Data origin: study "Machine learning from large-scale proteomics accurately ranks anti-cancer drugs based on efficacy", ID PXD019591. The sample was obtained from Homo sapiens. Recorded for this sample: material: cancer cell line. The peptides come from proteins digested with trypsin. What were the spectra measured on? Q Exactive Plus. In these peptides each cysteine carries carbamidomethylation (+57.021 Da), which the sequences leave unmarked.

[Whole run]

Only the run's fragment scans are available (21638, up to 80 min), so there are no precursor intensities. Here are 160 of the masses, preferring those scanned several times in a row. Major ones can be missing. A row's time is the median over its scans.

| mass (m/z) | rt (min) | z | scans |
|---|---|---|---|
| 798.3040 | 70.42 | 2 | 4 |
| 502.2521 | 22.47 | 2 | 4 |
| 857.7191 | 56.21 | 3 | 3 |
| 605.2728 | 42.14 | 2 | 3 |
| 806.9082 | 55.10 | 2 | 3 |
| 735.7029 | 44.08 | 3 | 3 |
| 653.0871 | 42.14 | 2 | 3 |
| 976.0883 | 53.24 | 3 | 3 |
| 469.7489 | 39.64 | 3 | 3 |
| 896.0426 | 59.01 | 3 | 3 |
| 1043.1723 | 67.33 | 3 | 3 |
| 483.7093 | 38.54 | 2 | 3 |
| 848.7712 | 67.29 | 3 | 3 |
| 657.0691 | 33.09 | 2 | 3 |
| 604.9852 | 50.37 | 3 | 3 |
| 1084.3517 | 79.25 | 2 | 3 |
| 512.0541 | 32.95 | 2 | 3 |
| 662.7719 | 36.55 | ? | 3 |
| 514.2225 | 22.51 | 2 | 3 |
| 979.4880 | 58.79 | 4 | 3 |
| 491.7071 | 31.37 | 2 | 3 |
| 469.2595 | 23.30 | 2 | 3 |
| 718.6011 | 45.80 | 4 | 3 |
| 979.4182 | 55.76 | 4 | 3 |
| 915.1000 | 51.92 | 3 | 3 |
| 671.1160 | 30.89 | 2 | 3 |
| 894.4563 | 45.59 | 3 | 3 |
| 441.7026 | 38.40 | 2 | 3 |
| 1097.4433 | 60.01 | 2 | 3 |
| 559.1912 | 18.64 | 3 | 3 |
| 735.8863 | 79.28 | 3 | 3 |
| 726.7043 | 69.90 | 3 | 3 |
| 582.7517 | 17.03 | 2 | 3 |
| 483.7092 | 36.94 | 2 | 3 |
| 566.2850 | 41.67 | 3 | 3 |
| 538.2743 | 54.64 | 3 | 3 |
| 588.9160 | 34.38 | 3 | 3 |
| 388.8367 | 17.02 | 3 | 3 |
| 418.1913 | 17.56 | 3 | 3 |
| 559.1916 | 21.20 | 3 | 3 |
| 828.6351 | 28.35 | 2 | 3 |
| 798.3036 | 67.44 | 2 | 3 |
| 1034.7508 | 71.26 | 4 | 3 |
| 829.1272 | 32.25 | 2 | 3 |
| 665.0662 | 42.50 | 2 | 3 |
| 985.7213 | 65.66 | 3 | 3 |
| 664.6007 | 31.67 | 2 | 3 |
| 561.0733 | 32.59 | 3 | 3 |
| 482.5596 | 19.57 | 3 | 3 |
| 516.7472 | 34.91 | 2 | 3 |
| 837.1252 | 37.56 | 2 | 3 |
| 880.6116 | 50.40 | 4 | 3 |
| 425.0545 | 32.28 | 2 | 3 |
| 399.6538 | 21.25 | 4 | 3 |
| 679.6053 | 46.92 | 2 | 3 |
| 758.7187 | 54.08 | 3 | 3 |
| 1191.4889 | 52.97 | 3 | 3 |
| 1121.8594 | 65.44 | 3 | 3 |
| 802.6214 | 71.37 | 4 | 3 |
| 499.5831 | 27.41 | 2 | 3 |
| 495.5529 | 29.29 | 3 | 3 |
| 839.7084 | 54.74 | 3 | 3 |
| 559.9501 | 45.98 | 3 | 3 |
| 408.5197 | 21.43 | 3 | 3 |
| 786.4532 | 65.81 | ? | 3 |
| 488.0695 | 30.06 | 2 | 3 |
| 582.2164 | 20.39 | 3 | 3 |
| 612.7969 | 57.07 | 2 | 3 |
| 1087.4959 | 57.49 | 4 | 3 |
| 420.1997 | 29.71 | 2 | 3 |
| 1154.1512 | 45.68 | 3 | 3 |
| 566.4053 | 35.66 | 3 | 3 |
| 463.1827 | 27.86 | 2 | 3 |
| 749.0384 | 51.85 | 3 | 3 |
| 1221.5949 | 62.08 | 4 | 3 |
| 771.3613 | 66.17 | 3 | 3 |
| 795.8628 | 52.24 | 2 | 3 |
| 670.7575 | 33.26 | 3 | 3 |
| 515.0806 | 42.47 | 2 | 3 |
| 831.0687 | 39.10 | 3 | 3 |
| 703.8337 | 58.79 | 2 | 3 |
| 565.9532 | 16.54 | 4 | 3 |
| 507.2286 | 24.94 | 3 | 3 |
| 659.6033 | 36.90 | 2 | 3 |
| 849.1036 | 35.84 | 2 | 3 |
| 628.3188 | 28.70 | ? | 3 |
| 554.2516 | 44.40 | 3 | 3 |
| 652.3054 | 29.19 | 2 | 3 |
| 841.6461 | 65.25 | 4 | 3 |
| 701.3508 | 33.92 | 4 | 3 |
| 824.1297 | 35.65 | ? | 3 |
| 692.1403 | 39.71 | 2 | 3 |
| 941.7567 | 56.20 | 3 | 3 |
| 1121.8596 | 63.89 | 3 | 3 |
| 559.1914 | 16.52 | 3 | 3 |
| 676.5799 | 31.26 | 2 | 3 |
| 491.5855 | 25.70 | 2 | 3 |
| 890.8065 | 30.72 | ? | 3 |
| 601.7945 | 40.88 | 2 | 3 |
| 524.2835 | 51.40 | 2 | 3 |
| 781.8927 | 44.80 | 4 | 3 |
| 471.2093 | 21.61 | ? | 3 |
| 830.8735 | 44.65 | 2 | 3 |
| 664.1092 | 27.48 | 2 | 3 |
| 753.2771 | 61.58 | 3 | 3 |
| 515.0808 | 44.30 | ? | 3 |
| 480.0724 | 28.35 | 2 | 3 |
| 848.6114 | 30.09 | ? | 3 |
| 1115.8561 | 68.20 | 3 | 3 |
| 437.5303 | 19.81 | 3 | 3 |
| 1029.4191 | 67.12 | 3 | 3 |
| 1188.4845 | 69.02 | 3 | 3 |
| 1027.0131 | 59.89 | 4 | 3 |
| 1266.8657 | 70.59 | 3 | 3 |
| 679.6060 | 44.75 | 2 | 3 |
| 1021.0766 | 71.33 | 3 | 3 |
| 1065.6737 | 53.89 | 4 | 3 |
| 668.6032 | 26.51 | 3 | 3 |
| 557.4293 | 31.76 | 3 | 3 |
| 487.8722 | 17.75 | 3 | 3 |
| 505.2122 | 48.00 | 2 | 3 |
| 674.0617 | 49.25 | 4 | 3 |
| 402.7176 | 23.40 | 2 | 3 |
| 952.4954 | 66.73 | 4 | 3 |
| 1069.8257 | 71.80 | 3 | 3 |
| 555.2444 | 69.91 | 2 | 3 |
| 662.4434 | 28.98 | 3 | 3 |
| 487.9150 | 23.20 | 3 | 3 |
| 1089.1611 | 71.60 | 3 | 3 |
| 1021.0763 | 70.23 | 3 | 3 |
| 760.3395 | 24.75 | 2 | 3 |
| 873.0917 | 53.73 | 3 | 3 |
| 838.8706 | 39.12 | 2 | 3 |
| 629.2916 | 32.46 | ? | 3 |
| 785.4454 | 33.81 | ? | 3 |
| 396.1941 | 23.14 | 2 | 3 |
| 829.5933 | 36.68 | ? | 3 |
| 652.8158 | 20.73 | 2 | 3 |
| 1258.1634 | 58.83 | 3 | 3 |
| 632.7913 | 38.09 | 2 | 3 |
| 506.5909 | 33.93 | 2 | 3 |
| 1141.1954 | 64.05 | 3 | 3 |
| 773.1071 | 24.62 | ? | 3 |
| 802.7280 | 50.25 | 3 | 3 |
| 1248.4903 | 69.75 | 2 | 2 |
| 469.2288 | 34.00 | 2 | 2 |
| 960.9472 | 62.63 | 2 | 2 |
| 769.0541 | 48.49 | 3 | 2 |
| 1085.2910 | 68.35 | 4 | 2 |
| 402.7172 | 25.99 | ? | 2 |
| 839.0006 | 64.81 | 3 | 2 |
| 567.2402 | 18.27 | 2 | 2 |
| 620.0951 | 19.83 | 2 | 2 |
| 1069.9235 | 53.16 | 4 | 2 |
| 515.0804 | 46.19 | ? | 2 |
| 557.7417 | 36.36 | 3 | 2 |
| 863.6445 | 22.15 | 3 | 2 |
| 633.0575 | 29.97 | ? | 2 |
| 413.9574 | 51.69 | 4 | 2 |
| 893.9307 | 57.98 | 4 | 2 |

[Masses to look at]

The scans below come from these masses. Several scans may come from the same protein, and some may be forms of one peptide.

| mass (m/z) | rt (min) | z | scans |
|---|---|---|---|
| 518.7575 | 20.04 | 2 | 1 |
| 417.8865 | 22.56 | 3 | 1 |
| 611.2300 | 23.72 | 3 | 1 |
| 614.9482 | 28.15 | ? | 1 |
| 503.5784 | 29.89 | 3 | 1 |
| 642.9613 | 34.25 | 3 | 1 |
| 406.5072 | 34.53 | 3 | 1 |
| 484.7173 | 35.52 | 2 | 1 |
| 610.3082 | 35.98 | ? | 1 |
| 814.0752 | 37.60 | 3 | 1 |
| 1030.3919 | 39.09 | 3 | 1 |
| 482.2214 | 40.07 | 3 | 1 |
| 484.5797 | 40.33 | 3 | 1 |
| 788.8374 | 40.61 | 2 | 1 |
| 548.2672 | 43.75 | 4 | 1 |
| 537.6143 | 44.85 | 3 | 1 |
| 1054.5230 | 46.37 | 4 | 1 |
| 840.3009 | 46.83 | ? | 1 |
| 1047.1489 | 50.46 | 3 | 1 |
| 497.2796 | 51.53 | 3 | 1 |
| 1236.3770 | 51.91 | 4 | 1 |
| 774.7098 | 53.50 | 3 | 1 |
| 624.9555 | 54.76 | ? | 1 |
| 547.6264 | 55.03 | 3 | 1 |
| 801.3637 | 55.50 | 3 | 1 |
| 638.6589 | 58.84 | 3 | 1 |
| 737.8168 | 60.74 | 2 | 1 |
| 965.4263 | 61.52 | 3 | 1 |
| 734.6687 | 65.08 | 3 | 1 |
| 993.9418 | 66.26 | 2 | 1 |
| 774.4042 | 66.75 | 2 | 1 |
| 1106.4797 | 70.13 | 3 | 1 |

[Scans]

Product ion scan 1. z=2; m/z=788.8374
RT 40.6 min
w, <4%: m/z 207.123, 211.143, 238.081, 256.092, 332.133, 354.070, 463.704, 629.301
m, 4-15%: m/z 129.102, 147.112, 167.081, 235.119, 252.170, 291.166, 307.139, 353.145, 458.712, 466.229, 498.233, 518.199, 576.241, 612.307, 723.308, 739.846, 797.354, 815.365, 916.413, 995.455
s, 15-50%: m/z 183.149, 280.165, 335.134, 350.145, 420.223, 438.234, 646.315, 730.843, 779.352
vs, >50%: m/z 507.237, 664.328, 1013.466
Fragment annotation:
147.11 → y1+
291.17 → y3+
438.23 → y4+
664.33 → y6+
779.35 → y7+
916.41 → y8+
458.71 → y8++
1013.47 → y9+
507.24 → y9++
612.31 → y11++
354.07 → b3+
129.10 → y1-H2O+
420.22 → y4-H2O+
646.32 → y6-H2O+
995.46 → y9-H2O+
498.23 → y9-H2O++
256.09 → b3-H3PO4+
353.15 → b4-H3PO4+
466.23 → b5-H3PO4+
815.37 → b8-H3PO4+
739.85 → prec-H3PO4++
183.15 → int(PI-CO)
207.12 → int(PH-CO)
211.14 → int(PI)
235.12 → int(PH)
350.15 → int(PHD)
576.24 → int(PHDPE)
723.31 → int(PHDPEF)
Plausible peptides:
1) EGS(ph)PIPHDPEFGSK (confidence 99%)

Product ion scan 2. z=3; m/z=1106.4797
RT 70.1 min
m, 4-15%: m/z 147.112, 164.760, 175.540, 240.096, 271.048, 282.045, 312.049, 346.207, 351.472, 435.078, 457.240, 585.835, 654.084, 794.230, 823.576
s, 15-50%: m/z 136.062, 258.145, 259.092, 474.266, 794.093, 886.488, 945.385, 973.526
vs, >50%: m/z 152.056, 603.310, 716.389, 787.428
Fragment annotation:
147.11 → y1+
346.21 → y3+
474.27 → y4+
603.31 → y5+
716.39 → y6+
787.43 → y7+
886.49 → y8+
973.53 → y9+
258.15 → y2-NH3+
457.24 → y4-NH3+
259.09 → int(EE)
282.05 → int(NS(ph))
Plausible peptides:
1) GSNS(ph)GMDSNIDLTIVEDEEEESVALEQAQK (confidence 30%)
2) GS(ph)NSGMDSNIDLTIVEDEEEESVALEQAQK (confidence 25%)
3) GSNSGMDS(ph)NIDLTIVEDEEEESVALEQAQK (confidence 25%)
4) GSNSGMDSNIDLT(ph)IVEDEEEESVALEQAQK (confidence 10%)

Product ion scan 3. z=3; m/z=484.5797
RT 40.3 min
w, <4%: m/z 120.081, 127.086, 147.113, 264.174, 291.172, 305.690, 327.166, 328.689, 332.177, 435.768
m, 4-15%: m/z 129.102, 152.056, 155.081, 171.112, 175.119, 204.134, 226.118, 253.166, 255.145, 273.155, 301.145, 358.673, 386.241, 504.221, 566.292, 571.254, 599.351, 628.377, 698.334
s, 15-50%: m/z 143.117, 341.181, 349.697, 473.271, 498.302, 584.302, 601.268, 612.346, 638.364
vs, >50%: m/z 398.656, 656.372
Fragment annotation:
147.11 → y1+
204.13 → y2+
571.25 → y5+
498.30 → b4+
599.35 → b5+
656.37 → b6+
328.69 → b6++
129.10 → y1-H2O+
273.16 → y3-H3PO4+
386.24 → y4-H3PO4+
473.27 → y5-H3PO4+
349.70 → y7-H3PO4++
253.17 → b2-NH3+
127.09 → b2-NH3++
291.17 → b5-H2O++
638.36 → b6-H2O+
628.38 → a6+
155.08 → int(GP)
226.12 → int(PQ)
Plausible peptides:
1) LRLDTGPQSLS(ph)GK (confidence 95%)

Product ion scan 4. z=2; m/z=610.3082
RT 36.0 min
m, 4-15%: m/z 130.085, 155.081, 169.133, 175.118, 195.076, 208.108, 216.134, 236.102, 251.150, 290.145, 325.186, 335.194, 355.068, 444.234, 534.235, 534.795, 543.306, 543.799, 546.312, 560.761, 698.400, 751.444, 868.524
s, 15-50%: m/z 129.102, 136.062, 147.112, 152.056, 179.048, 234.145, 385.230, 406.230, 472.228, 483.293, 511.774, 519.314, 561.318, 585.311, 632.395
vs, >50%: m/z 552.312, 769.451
Fragment annotation:
147.11 → y1+
234.15 → y2+
335.19 → y3+
406.23 → y4+
519.31 → y5+
632.40 → y6+
769.45 → y7+
385.23 → y7++
868.52 → y8+
483.29 → y9++
129.10 → y1-H2O+
130.09 → y1-NH3+
216.13 → y2-H2O+
751.44 → y7-H2O+
561.32 → prec-H3PO4++
Plausible peptides:
1) SS(ph)PVHIIATSK (confidence 80%)
2) S(ph)SPVHIIATSK (confidence 15%)

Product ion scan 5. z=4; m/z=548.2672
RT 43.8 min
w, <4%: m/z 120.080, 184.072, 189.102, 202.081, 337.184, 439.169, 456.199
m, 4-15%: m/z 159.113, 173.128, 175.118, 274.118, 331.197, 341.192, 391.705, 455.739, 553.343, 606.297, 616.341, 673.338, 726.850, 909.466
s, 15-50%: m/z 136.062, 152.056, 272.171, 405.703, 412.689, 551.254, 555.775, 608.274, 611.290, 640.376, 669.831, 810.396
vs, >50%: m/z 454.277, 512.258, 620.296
Fragment annotation:
175.12 → y1+
272.17 → y2+
439.17 → y3+
673.34 → b6+
810.40 → b7+
405.70 → b7++
909.47 → b8+
512.26 → b9++
555.78 → b10++
620.30 → b11++
669.83 → b12++
726.85 → b13++
341.19 → y3-H3PO4+
454.28 → y4-H3PO4+
553.34 → y5-H3PO4+
640.38 → y6-H3PO4+
611.29 → b11-H2O++
184.07 → int(NS-H2O)
202.08 → int(NS)
120.08 → imm F
Plausible peptides:
1) RPGQSFHVNSEVNSVLS(ph)PR (confidence 99%)

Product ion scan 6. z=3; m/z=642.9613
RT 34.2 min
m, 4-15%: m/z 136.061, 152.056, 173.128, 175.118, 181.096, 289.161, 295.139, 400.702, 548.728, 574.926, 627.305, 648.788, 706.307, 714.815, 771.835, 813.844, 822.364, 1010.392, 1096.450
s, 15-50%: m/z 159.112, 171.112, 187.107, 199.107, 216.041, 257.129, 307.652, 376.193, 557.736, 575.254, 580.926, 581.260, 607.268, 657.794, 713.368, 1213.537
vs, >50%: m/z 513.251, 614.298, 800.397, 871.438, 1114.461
Fragment annotation:
175.12 → y1+
289.16 → y2+
376.19 → y3+
513.25 → y4+
257.13 → y4++
614.30 → y5+
307.65 → y5++
713.37 → y6+
800.40 → y7+
400.70 → y7++
871.44 → y8+
1114.46 → y9+
557.74 → y9++
1213.54 → y10+
607.27 → y10++
657.79 → y11++
714.82 → y12++
771.84 → y13++
822.36 → y14++
580.93 → y15+++
187.11 → b2+
1096.45 → y9-H2O+
548.73 → y9-H2O++
648.79 → y11-H2O++
706.31 → y12-NH3++
813.84 → y14-NH3++
159.11 → a2+
171.11 → int(PT-CO)
181.10 → int(PT-H2O)
199.11 → int(PT)
627.31 → int(PTNNTV)
216.04 → imm Y(ph)
581.26 → y15+++ M+1
Plausible peptides:
1) VSPTNNTVY(ph)ASVTHSNR (confidence 99%)

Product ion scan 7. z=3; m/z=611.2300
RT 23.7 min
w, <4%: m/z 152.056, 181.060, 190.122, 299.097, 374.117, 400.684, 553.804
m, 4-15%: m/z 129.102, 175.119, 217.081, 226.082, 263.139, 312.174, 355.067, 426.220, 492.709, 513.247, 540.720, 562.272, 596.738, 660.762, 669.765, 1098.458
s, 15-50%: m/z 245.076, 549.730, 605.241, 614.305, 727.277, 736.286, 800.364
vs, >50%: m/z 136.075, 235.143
Fragment annotation:
175.12 → y1+
312.17 → y2+
426.22 → y3+
513.25 → y4+
614.31 → y5+
800.36 → y7+
400.68 → y7++
263.14 → b2+
492.71 → y9-H3PO4++
1098.46 → y10-H3PO4+
549.73 → y10-H3PO4++
736.29 → y13-H3PO4++
235.14 → a2+
217.08 → int(DE-CO)
245.08 → int(DE)
374.12 → int(DEE)
136.08 → imm Y
Plausible peptides:
1) YVDEENS(ph)DGETSNHR (confidence 99%)

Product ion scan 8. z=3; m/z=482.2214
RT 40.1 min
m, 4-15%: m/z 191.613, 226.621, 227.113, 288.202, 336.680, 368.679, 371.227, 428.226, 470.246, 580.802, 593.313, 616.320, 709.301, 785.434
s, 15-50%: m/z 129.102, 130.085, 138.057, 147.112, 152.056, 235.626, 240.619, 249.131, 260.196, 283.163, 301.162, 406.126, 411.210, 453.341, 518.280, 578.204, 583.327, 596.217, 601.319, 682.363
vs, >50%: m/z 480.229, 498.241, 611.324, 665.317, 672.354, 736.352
Fragment annotation:
147.11 → y1+
260.20 → y2+
518.28 → y4+
665.32 → y5+
736.35 → y6+
368.68 → y6++
596.22 → b5+
709.30 → b6+
129.10 → y1-H2O+
130.09 → y1-NH3+
371.23 → y3-H2O+
601.32 → y5-CH4SO+
672.35 → y6-CH4SO+
336.68 → y6-CH4SO++
785.43 → y7-CH4SO+
411.21 → b4-H3PO4+
498.24 → b5-H3PO4+
578.20 → b5-H2O+
611.32 → b6-H3PO4+
682.36 → b7-H3PO4+
406.13 → int(M(ox)EE)
Plausible peptides:
1) S(ph)RQGSLAM(ox)EELK (confidence 95%)

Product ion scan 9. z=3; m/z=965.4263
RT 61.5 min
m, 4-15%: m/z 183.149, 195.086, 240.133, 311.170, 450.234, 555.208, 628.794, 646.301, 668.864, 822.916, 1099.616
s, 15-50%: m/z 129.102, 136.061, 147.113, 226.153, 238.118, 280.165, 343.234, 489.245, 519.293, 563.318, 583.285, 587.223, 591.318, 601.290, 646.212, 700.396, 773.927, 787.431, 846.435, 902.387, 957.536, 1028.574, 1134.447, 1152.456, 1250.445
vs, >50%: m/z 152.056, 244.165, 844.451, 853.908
Fragment annotation:
147.11 → y1+
244.17 → y2+
343.23 → y3+
700.40 → y8+
787.43 → y9+
844.45 → y10+
957.54 → y11+
1028.57 → y12+
1099.62 → y13+
822.92 → y18++
1250.45 → b11+
129.10 → y1-H2O+
226.15 → y2-H2O+
668.86 → y16-H3PO4++
773.93 → y18-H3PO4++
646.21 → b6-H3PO4+
1152.46 → b11-H3PO4+
240.13 → int(PAA)
311.17 → int(PAAA)
Plausible peptides:
1) T(ph)EN(deam)GTCPSPPQPLS(ph)PAAALGSGSAAAVPK (confidence 90%)

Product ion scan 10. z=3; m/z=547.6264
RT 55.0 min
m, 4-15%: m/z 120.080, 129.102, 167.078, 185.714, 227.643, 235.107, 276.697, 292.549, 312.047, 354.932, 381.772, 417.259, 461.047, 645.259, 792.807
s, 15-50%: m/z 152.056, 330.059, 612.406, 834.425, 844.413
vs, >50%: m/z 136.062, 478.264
Fragment annotation:
478.26 → y4+
645.26 → y5+
612.41 → b6+
129.10 → y1-H2O+
834.43 → y8-H3PO4+
120.08 → imm F
Plausible peptides:
1) KLLLGSPSSLS(ph)PFSK (confidence 80%)
2) KLLLGSPSS(ph)LSPFSK (confidence 5%)
3) something else (confidence 15%)

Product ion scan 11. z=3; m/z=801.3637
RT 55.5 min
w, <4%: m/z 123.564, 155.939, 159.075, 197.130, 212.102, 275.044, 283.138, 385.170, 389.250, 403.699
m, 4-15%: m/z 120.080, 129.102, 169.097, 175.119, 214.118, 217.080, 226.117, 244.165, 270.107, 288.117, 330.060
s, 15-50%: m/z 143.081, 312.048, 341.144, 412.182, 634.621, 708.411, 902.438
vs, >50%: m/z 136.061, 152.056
Fragment annotation:
175.12 → y1+
389.25 → y3+
403.70 → y6++
143.08 → b2+
214.12 → b3+
708.41 → y6-H3PO4+
283.14 → b4-H2O+
412.18 → b5-H2O+
270.11 → int(ASE-H2O)
288.12 → int(ASE)
341.14 → int(PQD)
385.17 → int(SEAP)
Plausible peptides:
1) AAASEAPQDVTY(ph)AQLHS(ph)LTLR (confidence 50%)
2) AAASEAPQDVT(ph)YAQLHS(ph)LTLR (confidence 35%)
3) something else (confidence 15%)

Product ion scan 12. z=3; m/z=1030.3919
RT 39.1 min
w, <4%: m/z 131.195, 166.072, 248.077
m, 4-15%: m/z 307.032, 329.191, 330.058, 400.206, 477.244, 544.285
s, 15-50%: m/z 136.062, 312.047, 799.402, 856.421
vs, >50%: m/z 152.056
Fragment annotation:
329.19 → y3+
544.29 → y5+
799.40 → y8+
400.21 → y8++
856.42 → y9+
477.24 → y10++
Plausible peptides:
1) HCDSINSDFGSESGGCGDSS(ph)PGPSASQGPR (confidence 25%)
2) HCDSINSDFGSESGGCGDS(ph)SPGPSASQGPR (confidence 10%)
3) HCDSINS(ph)DFGSESGGCGDSSPGPSASQGPR (confidence 5%)
4) HCDS(ph)INSDFGSESGGCGDSSPGPSASQGPR (confidence 5%)
5) something else (confidence 55%)

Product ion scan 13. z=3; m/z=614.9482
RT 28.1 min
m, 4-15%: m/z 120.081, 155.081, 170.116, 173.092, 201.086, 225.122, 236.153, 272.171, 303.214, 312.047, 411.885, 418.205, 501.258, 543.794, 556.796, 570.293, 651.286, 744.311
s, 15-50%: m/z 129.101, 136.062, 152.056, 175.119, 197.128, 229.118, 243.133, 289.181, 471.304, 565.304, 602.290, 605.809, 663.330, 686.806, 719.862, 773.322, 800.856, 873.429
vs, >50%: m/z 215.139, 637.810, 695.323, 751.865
Fragment annotation:
175.12 → y1+
303.21 → y2+
471.30 → y4+
236.15 → y4++
651.29 → y11++
686.81 → y12++
744.31 → y13++
800.86 → y14++
243.13 → b2+
873.43 → y8-H3PO4+
501.26 → y9-H3PO4++
602.29 → y11-H3PO4++
637.81 → y12-H3PO4++
695.32 → y13-H3PO4++
751.87 → y14-H3PO4++
225.12 → b2-H2O+
215.14 → a2+
229.12 → int(ID)
Plausible peptides:
1) EIIDASDKEGM(ox)S(ph)PAKR (confidence 98%)

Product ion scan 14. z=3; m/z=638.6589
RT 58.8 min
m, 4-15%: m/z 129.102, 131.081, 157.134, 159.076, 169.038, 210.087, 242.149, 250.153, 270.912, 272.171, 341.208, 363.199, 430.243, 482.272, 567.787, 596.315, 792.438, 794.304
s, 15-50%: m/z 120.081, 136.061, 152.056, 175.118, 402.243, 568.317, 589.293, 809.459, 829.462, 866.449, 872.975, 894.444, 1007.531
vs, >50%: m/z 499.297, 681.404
Fragment annotation:
175.12 → y1+
402.24 → y4+
499.30 → y5+
250.15 → y5++
159.08 → b2+
894.44 → b8+
1007.53 → b9+
482.27 → y5-NH3+
568.32 → y6-H3PO4+
681.40 → y7-H3PO4+
341.21 → y7-H3PO4++
809.46 → y8-H3PO4+
829.46 → y15-H3PO4++
872.98 → y16-H3PO4++
131.08 → a2+
866.45 → a8+
242.15 → int(LQ)
120.08 → imm F
Plausible peptides:
1) ASFSRPTFLQLS(ph)PGGLR (confidence 99%)

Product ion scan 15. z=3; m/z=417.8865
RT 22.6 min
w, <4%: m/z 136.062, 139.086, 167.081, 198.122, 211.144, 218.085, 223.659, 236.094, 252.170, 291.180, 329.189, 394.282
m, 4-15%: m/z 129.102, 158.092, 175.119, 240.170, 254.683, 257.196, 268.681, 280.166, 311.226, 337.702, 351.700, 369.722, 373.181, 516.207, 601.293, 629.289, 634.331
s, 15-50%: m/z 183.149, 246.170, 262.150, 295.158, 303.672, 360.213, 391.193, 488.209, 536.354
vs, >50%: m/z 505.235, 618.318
Fragment annotation:
175.12 → y1+
262.15 → y2+
391.19 → y3+
505.24 → y4+
618.32 → y5+
257.20 → b2+
129.10 → b2++
634.33 → b5+
158.09 → y1-NH3+
373.18 → y3-H2O+
488.21 → y4-NH3+
601.29 → y5-NH3+
240.17 → b2-NH3+
536.35 → b5-H3PO4+
268.68 → b5-H3PO4++
183.15 → int(PI-CO)
211.14 → int(PI)
Plausible peptides:
1) KKS(ph)PIINESR (confidence 99%)

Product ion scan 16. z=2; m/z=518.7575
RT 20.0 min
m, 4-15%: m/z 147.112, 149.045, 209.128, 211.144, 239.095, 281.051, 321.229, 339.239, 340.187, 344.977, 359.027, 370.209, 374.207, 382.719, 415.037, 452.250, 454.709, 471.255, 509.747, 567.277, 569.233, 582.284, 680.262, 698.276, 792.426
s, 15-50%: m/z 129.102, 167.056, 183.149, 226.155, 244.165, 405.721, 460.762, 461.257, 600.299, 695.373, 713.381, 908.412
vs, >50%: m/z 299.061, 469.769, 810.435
Fragment annotation:
147.11 → y1+
244.17 → y2+
569.23 → y5+
698.28 → y6+
908.41 → y8+
454.71 → y8++
226.16 → b2+
339.24 → b3+
129.10 → y1-H2O+
370.21 → y4-H3PO4+
471.26 → y5-H3PO4+
600.30 → y6-H3PO4+
680.26 → y6-H2O+
713.38 → y7-H3PO4+
810.44 → y8-H3PO4+
405.72 → y8-H3PO4++
209.13 → b2-NH3+
321.23 → b3-H2O+
695.37 → b7-H3PO4+
792.43 → b8-H3PO4+
469.77 → prec-H3PO4++
509.75 → prec-H2O++
183.15 → int(PI-CO)
211.14 → int(PI)
340.19 → int(PIE)
Plausible peptides:
1) KPIETGS(ph)PK (confidence 98%)

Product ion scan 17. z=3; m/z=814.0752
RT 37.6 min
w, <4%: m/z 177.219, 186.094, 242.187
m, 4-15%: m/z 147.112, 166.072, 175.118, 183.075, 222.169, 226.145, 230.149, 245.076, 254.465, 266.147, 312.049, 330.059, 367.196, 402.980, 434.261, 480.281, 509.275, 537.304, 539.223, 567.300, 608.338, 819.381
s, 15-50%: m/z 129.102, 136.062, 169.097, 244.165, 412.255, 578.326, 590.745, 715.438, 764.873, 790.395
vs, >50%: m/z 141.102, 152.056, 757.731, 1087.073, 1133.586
Fragment annotation:
147.11 → y1+
244.17 → y2+
412.26 → y4+
790.40 → y23+++
169.10 → b2+
266.15 → b3+
367.20 → b4+
480.28 → b5+
608.34 → b6+
129.10 → y1-H2O+
578.33 → y6-H3PO4+
1133.59 → y12-H3PO4+
567.30 → y12-H3PO4++
141.10 → a2+
537.30 → int(PPTLQ)
Plausible peptides:
1) APPTLQAETATKPQATSAPS(ph)PAPK (confidence 60%)
2) APPTLQAETATKPQATS(ph)APSPAPK (confidence 15%)
3) APPTLQAETATKPQAT(ph)SAPSPAPK (confidence 10%)

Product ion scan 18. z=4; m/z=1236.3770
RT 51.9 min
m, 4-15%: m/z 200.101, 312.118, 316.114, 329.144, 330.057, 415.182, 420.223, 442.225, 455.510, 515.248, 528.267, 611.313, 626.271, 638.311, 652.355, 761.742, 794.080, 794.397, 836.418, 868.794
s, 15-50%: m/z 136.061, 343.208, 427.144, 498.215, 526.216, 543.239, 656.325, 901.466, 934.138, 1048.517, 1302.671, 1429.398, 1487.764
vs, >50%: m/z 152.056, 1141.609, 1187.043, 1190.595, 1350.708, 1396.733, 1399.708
Fragment annotation: none made
Plausible peptides: no confident match

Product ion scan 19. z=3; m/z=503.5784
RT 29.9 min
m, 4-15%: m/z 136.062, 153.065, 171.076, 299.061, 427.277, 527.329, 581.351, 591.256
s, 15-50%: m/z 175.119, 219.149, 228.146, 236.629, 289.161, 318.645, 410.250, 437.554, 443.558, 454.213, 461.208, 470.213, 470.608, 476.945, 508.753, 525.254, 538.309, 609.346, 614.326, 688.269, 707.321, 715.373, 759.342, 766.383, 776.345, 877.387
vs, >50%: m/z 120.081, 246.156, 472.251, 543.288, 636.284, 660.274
Fragment annotation:
175.12 → y1+
246.16 → y2+
472.25 → y4+
236.63 → y4++
543.29 → y5+
614.33 → y6+
715.37 → y7+
228.15 → b2+
636.28 → b5+
318.65 → b5++
707.32 → b6+
410.25 → b4-H3PO4+
538.31 → b5-H3PO4+
609.35 → b6-H3PO4+
776.35 → b7-H2O+
877.39 → b8-H2O+
Plausible peptides:
1) RAS(ph)LQASTAAPEAR (confidence 99%)

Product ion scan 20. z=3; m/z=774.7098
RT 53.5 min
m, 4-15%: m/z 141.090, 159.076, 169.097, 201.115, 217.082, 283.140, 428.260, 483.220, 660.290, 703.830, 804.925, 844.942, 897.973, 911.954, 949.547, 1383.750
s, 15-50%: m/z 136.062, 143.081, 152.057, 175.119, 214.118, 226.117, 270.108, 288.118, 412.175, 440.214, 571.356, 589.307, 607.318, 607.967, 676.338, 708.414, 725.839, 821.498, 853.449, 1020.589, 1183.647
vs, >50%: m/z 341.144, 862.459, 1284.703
Fragment annotation:
175.12 → y1+
143.08 → b2+
214.12 → b3+
571.36 → y5-H3PO4+
708.41 → y6-H3PO4+
821.50 → y7-H3PO4+
949.55 → y8-H3PO4+
1020.59 → y9-H3PO4+
1183.65 → y10-H3PO4+
1284.70 → y11-H3PO4+
1383.75 → y12-H3PO4+
862.46 → y15-H3PO4++
897.97 → y16-H3PO4++
283.14 → b4-H2O+
412.18 → b5-H2O+
483.22 → b6-H2O+
159.08 → int(AS)
169.10 → int(AP)
217.08 → int(SE)
226.12 → int(PQ)
270.11 → int(ASE-H2O)
288.12 → int(ASE)
341.14 → int(PQD)
440.21 → int(PQDV)
Plausible peptides:
1) AAASEAPQDVTYAQLHS(ph)LTLR (confidence 80%)
2) AAASEAPQDVTYAQLHSLT(ph)LR (confidence 20%)

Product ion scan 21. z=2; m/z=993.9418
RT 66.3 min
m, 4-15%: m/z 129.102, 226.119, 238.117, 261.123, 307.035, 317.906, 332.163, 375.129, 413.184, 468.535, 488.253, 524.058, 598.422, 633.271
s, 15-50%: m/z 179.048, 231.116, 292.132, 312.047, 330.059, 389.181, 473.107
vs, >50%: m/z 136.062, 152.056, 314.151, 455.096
Fragment annotation:
179.05 → y1+
292.13 → y2+
488.25 → y4+
231.12 → b2+
332.16 → b3+
314.15 → b3-H2O+
389.18 → int(PYQ)
413.18 → int(PM(ox)PA)
633.27 → int(PYQPM(ox))
Plausible peptides:
1) VMTIPYQPM(ox)PASS(ph)PVIC (confidence 60%)
2) VMTIPYQPM(ox)PAS(ph)SPVIC (confidence 10%)
3) VMTIPY(ph)QPM(ox)PASSPVIC (confidence 10%)
4) something else (confidence 20%)

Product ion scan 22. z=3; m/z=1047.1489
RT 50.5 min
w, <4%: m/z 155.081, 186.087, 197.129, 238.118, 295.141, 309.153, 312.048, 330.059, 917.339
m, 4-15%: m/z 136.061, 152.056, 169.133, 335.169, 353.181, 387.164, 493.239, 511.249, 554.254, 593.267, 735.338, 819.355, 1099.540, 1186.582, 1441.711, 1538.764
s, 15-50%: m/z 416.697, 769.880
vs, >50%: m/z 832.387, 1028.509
Fragment annotation:
735.34 → y8+
832.39 → y9+
416.70 → y9++
1028.51 → y11+
1099.54 → y12+
1186.58 → y13+
1441.71 → y16+
1538.76 → y17+
769.88 → y17++
186.09 → b2+
917.34 → b9-H2O+
155.08 → int(PG)
169.13 → int(PV-CO)
197.13 → int(PV)
353.18 → int(PGPT)
511.25 → int(PGPTSA)
Plausible peptides:
1) GQASS(ph)PTPEPGVGAGDLPGPTSAPVPSGSQSGGR (confidence 35%)
2) GQASSPT(ph)PEPGVGAGDLPGPTSAPVPSGSQSGGR (confidence 15%)
3) GQAS(ph)SPTPEPGVGAGDLPGPTSAPVPSGSQSGGR (confidence 10%)
4) something else (confidence 40%)

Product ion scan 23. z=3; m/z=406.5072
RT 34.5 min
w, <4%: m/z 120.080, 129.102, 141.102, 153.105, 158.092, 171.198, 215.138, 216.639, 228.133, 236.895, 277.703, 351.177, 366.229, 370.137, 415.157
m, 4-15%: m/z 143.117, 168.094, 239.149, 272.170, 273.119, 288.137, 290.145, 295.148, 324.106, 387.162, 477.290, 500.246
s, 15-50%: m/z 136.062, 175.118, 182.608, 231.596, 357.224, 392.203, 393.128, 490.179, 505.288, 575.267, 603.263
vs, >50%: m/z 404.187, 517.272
Fragment annotation:
175.12 → y1+
290.15 → y2+
404.19 → y3+
517.27 → y4+
324.11 → b2+
158.09 → y1-NH3+
273.12 → y2-NH3+
387.16 → y3-NH3+
500.25 → y4-NH3+
393.13 → b3-H3PO4+
490.18 → b4-H3PO4+
603.26 → b5-H3PO4+
228.13 → int(LN)
Plausible peptides:
1) S(ph)RS(ph)PLLNDR (confidence 99%)

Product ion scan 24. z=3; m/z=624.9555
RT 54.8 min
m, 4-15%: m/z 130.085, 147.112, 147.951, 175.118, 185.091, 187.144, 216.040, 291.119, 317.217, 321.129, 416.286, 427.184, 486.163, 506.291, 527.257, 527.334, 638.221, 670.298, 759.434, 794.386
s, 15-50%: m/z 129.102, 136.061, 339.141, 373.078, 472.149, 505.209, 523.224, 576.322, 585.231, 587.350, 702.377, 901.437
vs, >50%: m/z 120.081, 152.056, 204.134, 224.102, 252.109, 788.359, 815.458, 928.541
Fragment annotation:
147.11 → y1+
204.13 → y2+
317.22 → y3+
416.29 → y4+
788.36 → y6+
901.44 → y7+
252.11 → b2+
339.14 → b3+
523.22 → b5+
670.30 → b6+
129.10 → y1-H2O+
130.09 → y1-NH3+
321.13 → b3-H2O+
505.21 → b5-H2O+
427.18 → b8-H2O++
472.15 → int(Y(ph)EV)
486.16 → int(IY(ph)E)
585.23 → int(IY(ph)EV)
120.08 → imm F
216.04 → imm Y(ph)
Plausible peptides:
1) NHSPSFNSTIY(ph)EVIGK (confidence 99%)

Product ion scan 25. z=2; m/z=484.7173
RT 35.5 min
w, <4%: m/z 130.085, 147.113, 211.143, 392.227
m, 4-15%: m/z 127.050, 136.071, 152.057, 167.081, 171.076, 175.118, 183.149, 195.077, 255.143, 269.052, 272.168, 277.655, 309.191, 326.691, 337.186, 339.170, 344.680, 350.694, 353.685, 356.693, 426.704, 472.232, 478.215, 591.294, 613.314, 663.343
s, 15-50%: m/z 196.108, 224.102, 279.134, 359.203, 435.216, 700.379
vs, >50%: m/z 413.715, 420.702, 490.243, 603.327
Fragment annotation:
175.12 → y1+
272.17 → y2+
359.20 → y3+
490.24 → y4+
603.33 → y5+
700.38 → y6+
350.69 → y6++
269.05 → b2+
255.14 → y2-NH3+
472.23 → y4-H2O+
171.08 → b2-H3PO4+
Plausible peptides:
1) TS(ph)PIMSPR (confidence 80%)
2) T(ph)SPIMSPR (confidence 15%)

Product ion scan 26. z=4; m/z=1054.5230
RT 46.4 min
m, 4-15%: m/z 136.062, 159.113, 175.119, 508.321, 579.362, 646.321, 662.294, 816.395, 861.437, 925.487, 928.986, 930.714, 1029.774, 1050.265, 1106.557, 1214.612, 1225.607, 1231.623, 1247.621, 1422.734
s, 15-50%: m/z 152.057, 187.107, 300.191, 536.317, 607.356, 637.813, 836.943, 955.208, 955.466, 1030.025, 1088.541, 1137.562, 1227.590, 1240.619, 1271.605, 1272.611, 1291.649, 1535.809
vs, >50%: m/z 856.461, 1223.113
Fragment annotation:
175.12 → y1+
856.46 → y7+
662.29 → y10++
187.11 → b2+
300.19 → b3+
536.32 → b5+
607.36 → b6+
1422.73 → b15+
1535.81 → b16+
836.94 → b17++
928.99 → b19++
925.49 → y8-H3PO4+
1088.54 → y9-H3PO4+
1225.61 → y10-H3PO4+
1223.11 → y22-H3PO4++
1291.65 → b14-H2O+
646.32 → b14-H2O++
159.11 → a2+
508.32 → a5+
579.36 → a6+
1030.03 → prec-H3PO4++++
1050.27 → prec-NH3++++
Plausible peptides:
1) SVLVHAGSQGQSSALLHPSPTNQQASPVIHYS(ph)PTNQQLR (confidence 90%)

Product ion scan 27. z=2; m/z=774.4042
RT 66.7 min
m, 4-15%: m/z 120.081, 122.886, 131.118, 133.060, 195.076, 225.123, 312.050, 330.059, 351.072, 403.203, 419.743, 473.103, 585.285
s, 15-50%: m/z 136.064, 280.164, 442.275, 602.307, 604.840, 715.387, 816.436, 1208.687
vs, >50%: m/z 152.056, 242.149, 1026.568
Fragment annotation:
442.28 → y4+
602.31 → y5+
715.39 → y6+
816.44 → y7+
1026.57 → y9+
242.15 → b2+
585.29 → y5-NH3+
1208.69 → y11-H3PO4+
604.84 → y11-H3PO4++
225.12 → b2-NH3+
Plausible peptides:
1) LQLS(ph)PLTLCPLGR (confidence 99%)

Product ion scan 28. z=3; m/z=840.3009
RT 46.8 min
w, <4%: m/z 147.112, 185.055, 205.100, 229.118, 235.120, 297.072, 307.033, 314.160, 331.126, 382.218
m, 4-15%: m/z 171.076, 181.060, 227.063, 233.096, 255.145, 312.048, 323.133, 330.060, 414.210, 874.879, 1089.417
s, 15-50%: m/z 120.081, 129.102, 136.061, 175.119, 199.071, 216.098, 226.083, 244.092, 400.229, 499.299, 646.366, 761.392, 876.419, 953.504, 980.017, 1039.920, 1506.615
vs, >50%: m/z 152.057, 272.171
Fragment annotation:
175.12 → y1+
272.17 → y2+
400.23 → y3+
499.30 → y4+
646.37 → y5+
761.39 → y6+
876.42 → y7+
244.09 → b2+
331.13 → b3+
255.15 → y2-NH3+
382.22 → y3-H2O+
1089.42 → y18-H3PO4++
226.08 → b2-H2O+
227.06 → b2-NH3+
216.10 → a2+
120.08 → imm F
Plausible peptides:
1) NESEDNKFS(ph)DDS(ph)DDDFVQPR (confidence 80%)
2) NES(ph)EDNKFSDDS(ph)DDDFVQPR (confidence 5%)
3) something else (confidence 15%)

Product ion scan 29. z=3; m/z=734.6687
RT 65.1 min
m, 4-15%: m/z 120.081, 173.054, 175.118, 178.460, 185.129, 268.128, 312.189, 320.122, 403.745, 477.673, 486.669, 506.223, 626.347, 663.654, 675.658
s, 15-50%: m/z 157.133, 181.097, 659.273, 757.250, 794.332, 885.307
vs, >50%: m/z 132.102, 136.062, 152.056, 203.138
Fragment annotation:
132.10 → y1+
203.14 → y2+
757.25 → b7+
885.31 → b8+
486.67 → b9++
185.13 → y2-H2O+
659.27 → b7-H3PO4+
477.67 → b9-H2O++
312.19 → int(PTL)
Plausible peptides:
1) RSSSS(ph)GDQSSDSLNSPTLLAL (confidence 25%)
2) RSSS(ph)SGDQSSDSLNSPTLLAL (confidence 25%)
3) RSS(ph)SSGDQSSDSLNSPTLLAL (confidence 20%)
4) RS(ph)SSSGDQSSDSLNSPTLLAL (confidence 20%)

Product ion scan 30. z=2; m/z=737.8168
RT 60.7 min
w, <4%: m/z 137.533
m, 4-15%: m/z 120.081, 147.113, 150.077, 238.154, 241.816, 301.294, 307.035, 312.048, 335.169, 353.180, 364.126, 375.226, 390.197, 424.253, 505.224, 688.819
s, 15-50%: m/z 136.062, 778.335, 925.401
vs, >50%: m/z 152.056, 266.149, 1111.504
Fragment annotation:
147.11 → y1+
390.20 → y3+
505.22 → y4+
778.34 → y6+
925.40 → y7+
1111.50 → y9+
364.13 → b3+
266.15 → b3-H3PO4+
353.18 → b4-H3PO4+
688.82 → prec-H3PO4++
120.08 → imm F
Plausible peptides:
1) S(ph)PVSVFSWDNEK (confidence 99%)

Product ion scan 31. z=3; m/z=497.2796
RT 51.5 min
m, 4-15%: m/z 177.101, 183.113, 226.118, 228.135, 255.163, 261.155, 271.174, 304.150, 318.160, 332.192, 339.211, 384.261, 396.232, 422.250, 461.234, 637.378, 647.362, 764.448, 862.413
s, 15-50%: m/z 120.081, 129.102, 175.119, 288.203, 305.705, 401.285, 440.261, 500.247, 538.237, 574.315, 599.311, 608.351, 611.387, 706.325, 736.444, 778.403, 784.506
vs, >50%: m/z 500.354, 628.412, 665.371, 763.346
Fragment annotation:
175.12 → y1+
288.20 → y2+
401.29 → y3+
500.35 → y4+
628.41 → y5+
784.51 → y7+
538.24 → b4+
706.33 → b6+
763.35 → b7+
862.41 → b8+
271.17 → y2-NH3+
384.26 → y3-NH3+
611.39 → y5-NH3+
339.21 → b3-H3PO4+
440.26 → b4-H3PO4+
608.35 → b6-H3PO4+
665.37 → b7-H3PO4+
764.45 → b8-H3PO4+
226.12 → int(PAG)
228.14 → int(VQ)
Plausible peptides:
1) RLS(ph)TPAGVQVILR (confidence 55%)
2) RLST(ph)PAGVQVILR (confidence 45%)

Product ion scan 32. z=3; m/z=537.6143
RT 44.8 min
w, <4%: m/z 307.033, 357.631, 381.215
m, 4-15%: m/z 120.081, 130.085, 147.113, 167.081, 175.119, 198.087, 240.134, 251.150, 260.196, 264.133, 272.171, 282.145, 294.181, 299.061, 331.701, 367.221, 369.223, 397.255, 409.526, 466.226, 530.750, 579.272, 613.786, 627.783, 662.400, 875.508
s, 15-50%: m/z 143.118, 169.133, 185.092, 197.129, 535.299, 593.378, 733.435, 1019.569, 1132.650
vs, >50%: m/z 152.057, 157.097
Fragment annotation:
147.11 → y1+
260.20 → y2+
397.26 → y3+
593.38 → y5+
185.09 → b2+
282.15 → b3+
381.22 → b4+
130.09 → y1-NH3+
662.40 → y6-H3PO4+
331.70 → y6-H3PO4++
733.44 → y7-H3PO4+
367.22 → y7-H3PO4++
875.51 → y9-H3PO4+
1019.57 → y11-H3PO4+
1132.65 → y12-H3PO4+
167.08 → b2-H2O+
264.13 → b3-H2O+
157.10 → a2+
169.13 → int(PV-CO)
197.13 → int(PV)
251.15 → int(HL)
294.18 → int(PPV)
Plausible peptides:
1) SPPVLGSAAAS(ph)PVHLK (confidence 99%)

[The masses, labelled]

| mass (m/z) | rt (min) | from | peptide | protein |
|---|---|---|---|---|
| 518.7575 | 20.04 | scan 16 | KPIETGS(ph)PK | SRSF11 |
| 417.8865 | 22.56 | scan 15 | KKS(ph)PIINESR | PRP4K |
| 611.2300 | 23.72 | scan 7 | YVDEENS(ph)DGETSNHR | KRI1 |
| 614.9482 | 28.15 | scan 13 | EIIDASDKEGM(ox)S(ph)PAKR | PRP4K |
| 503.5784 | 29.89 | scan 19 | RAS(ph)LQASTAAPEAR | AMPD2 |
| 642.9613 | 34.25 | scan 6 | VSPTNNTVY(ph)ASVTHSNR | SLAMF6 |
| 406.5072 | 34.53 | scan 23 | S(ph)RS(ph)PLLNDR | PRP4K |
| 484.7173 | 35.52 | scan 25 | TS(ph)PIMSPR (site uncertain) | NFATC2 |
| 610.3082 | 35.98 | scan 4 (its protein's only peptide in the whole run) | SS(ph)PVHIIATSK (site uncertain) | HBP1 (rests on one peptide) |
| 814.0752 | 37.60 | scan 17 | APPTLQAETATKPQATSAPS(ph)PAPK (site uncertain) | POM121C (or a close relative) |
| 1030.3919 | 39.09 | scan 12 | HCDSINSDFGSESGGCGDSS(ph)PGPSASQGPR (only a guess) | NEK9, if the peptide is right |
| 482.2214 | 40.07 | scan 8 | S(ph)RQGSLAM(ox)EELK | SPN |
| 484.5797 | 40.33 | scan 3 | LRLDTGPQSLS(ph)GK | GTF2F1 |
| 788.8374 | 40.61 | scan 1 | EGS(ph)PIPHDPEFGSK | FOXK1 |
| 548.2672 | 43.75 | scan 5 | RPGQSFHVNSEVNSVLS(ph)PR | PUM1 |
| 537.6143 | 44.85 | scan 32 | SPPVLGSAAAS(ph)PVHLK | BCL9 |
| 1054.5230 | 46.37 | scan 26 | SVLVHAGSQGQSSALLHPSPTNQQASPVIHYS(ph)PTNQQLR | NFATC2 |
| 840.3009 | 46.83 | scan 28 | NESEDNKFS(ph)DDS(ph)DDDFVQPR (site uncertain) | TRIM24 |
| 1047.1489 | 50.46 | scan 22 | GQASS(ph)PTPEPGVGAGDLPGPTSAPVPSGSQSGGR (only a guess) | MDC1, if the peptide is right |
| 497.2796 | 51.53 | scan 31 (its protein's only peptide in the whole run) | RLS(ph)TPAGVQVILR (site uncertain) | MRPL34 (rests on one peptide) |
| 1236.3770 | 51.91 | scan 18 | not assigned | - |
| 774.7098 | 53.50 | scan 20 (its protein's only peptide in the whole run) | AAASEAPQDVTYAQLHS(ph)LTLR (site uncertain) | LILRB5 (or a close relative) (rests on one peptide) |
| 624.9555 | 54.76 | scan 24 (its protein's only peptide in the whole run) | NHSPSFNSTIY(ph)EVIGK | CD244 (rests on one peptide) |
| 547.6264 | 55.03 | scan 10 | KLLLGSPSSLS(ph)PFSK (site uncertain) | BCL11A |
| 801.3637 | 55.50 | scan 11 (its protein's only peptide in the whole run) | AAASEAPQDVTY(ph)AQLHS(ph)LTLR (site uncertain) | LILRB5 (or a close relative) (rests on one peptide) |
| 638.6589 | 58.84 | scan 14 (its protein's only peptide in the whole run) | ASFSRPTFLQLS(ph)PGGLR | PPM1J (rests on one peptide) |
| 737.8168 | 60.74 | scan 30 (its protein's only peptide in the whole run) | S(ph)PVSVFSWDNEK | AUNIP (rests on one peptide) |
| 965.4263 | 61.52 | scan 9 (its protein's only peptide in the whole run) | T(ph)EN(deam)GTCPSPPQPLS(ph)PAAALGSGSAAAVPK | FOXC1 (rests on one peptide) |
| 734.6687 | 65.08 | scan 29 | RSSSS(ph)GDQSSDSLNSPTLLAL (site uncertain) | FOSL2 |
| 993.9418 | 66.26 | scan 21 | VMTIPYQPM(ox)PASS(ph)PVIC (site uncertain) | PCBP1 |
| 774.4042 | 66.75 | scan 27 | LQLS(ph)PLTLCPLGR | HIVEP3 |
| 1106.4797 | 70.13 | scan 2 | GSNS(ph)GMDSNIDLTIVEDEEEESVALEQAQK (site uncertain) | CAVIN2 |

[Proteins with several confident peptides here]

- Scans 13, 15 and 23: 3 peptides of Serine/threonine-protein kinase PRP4 homolog (PRP4K, Q13523). These scans cover residues 82-97, 275-284 and 366-374 of its 1007 residues.
- Scans 25 and 26: 2 peptides of Nuclear factor of activated T-cells, cytoplasmic 2 (NFATC2, Q13469). These scans cover residues 216-223 and 783-821 of its 925 residues.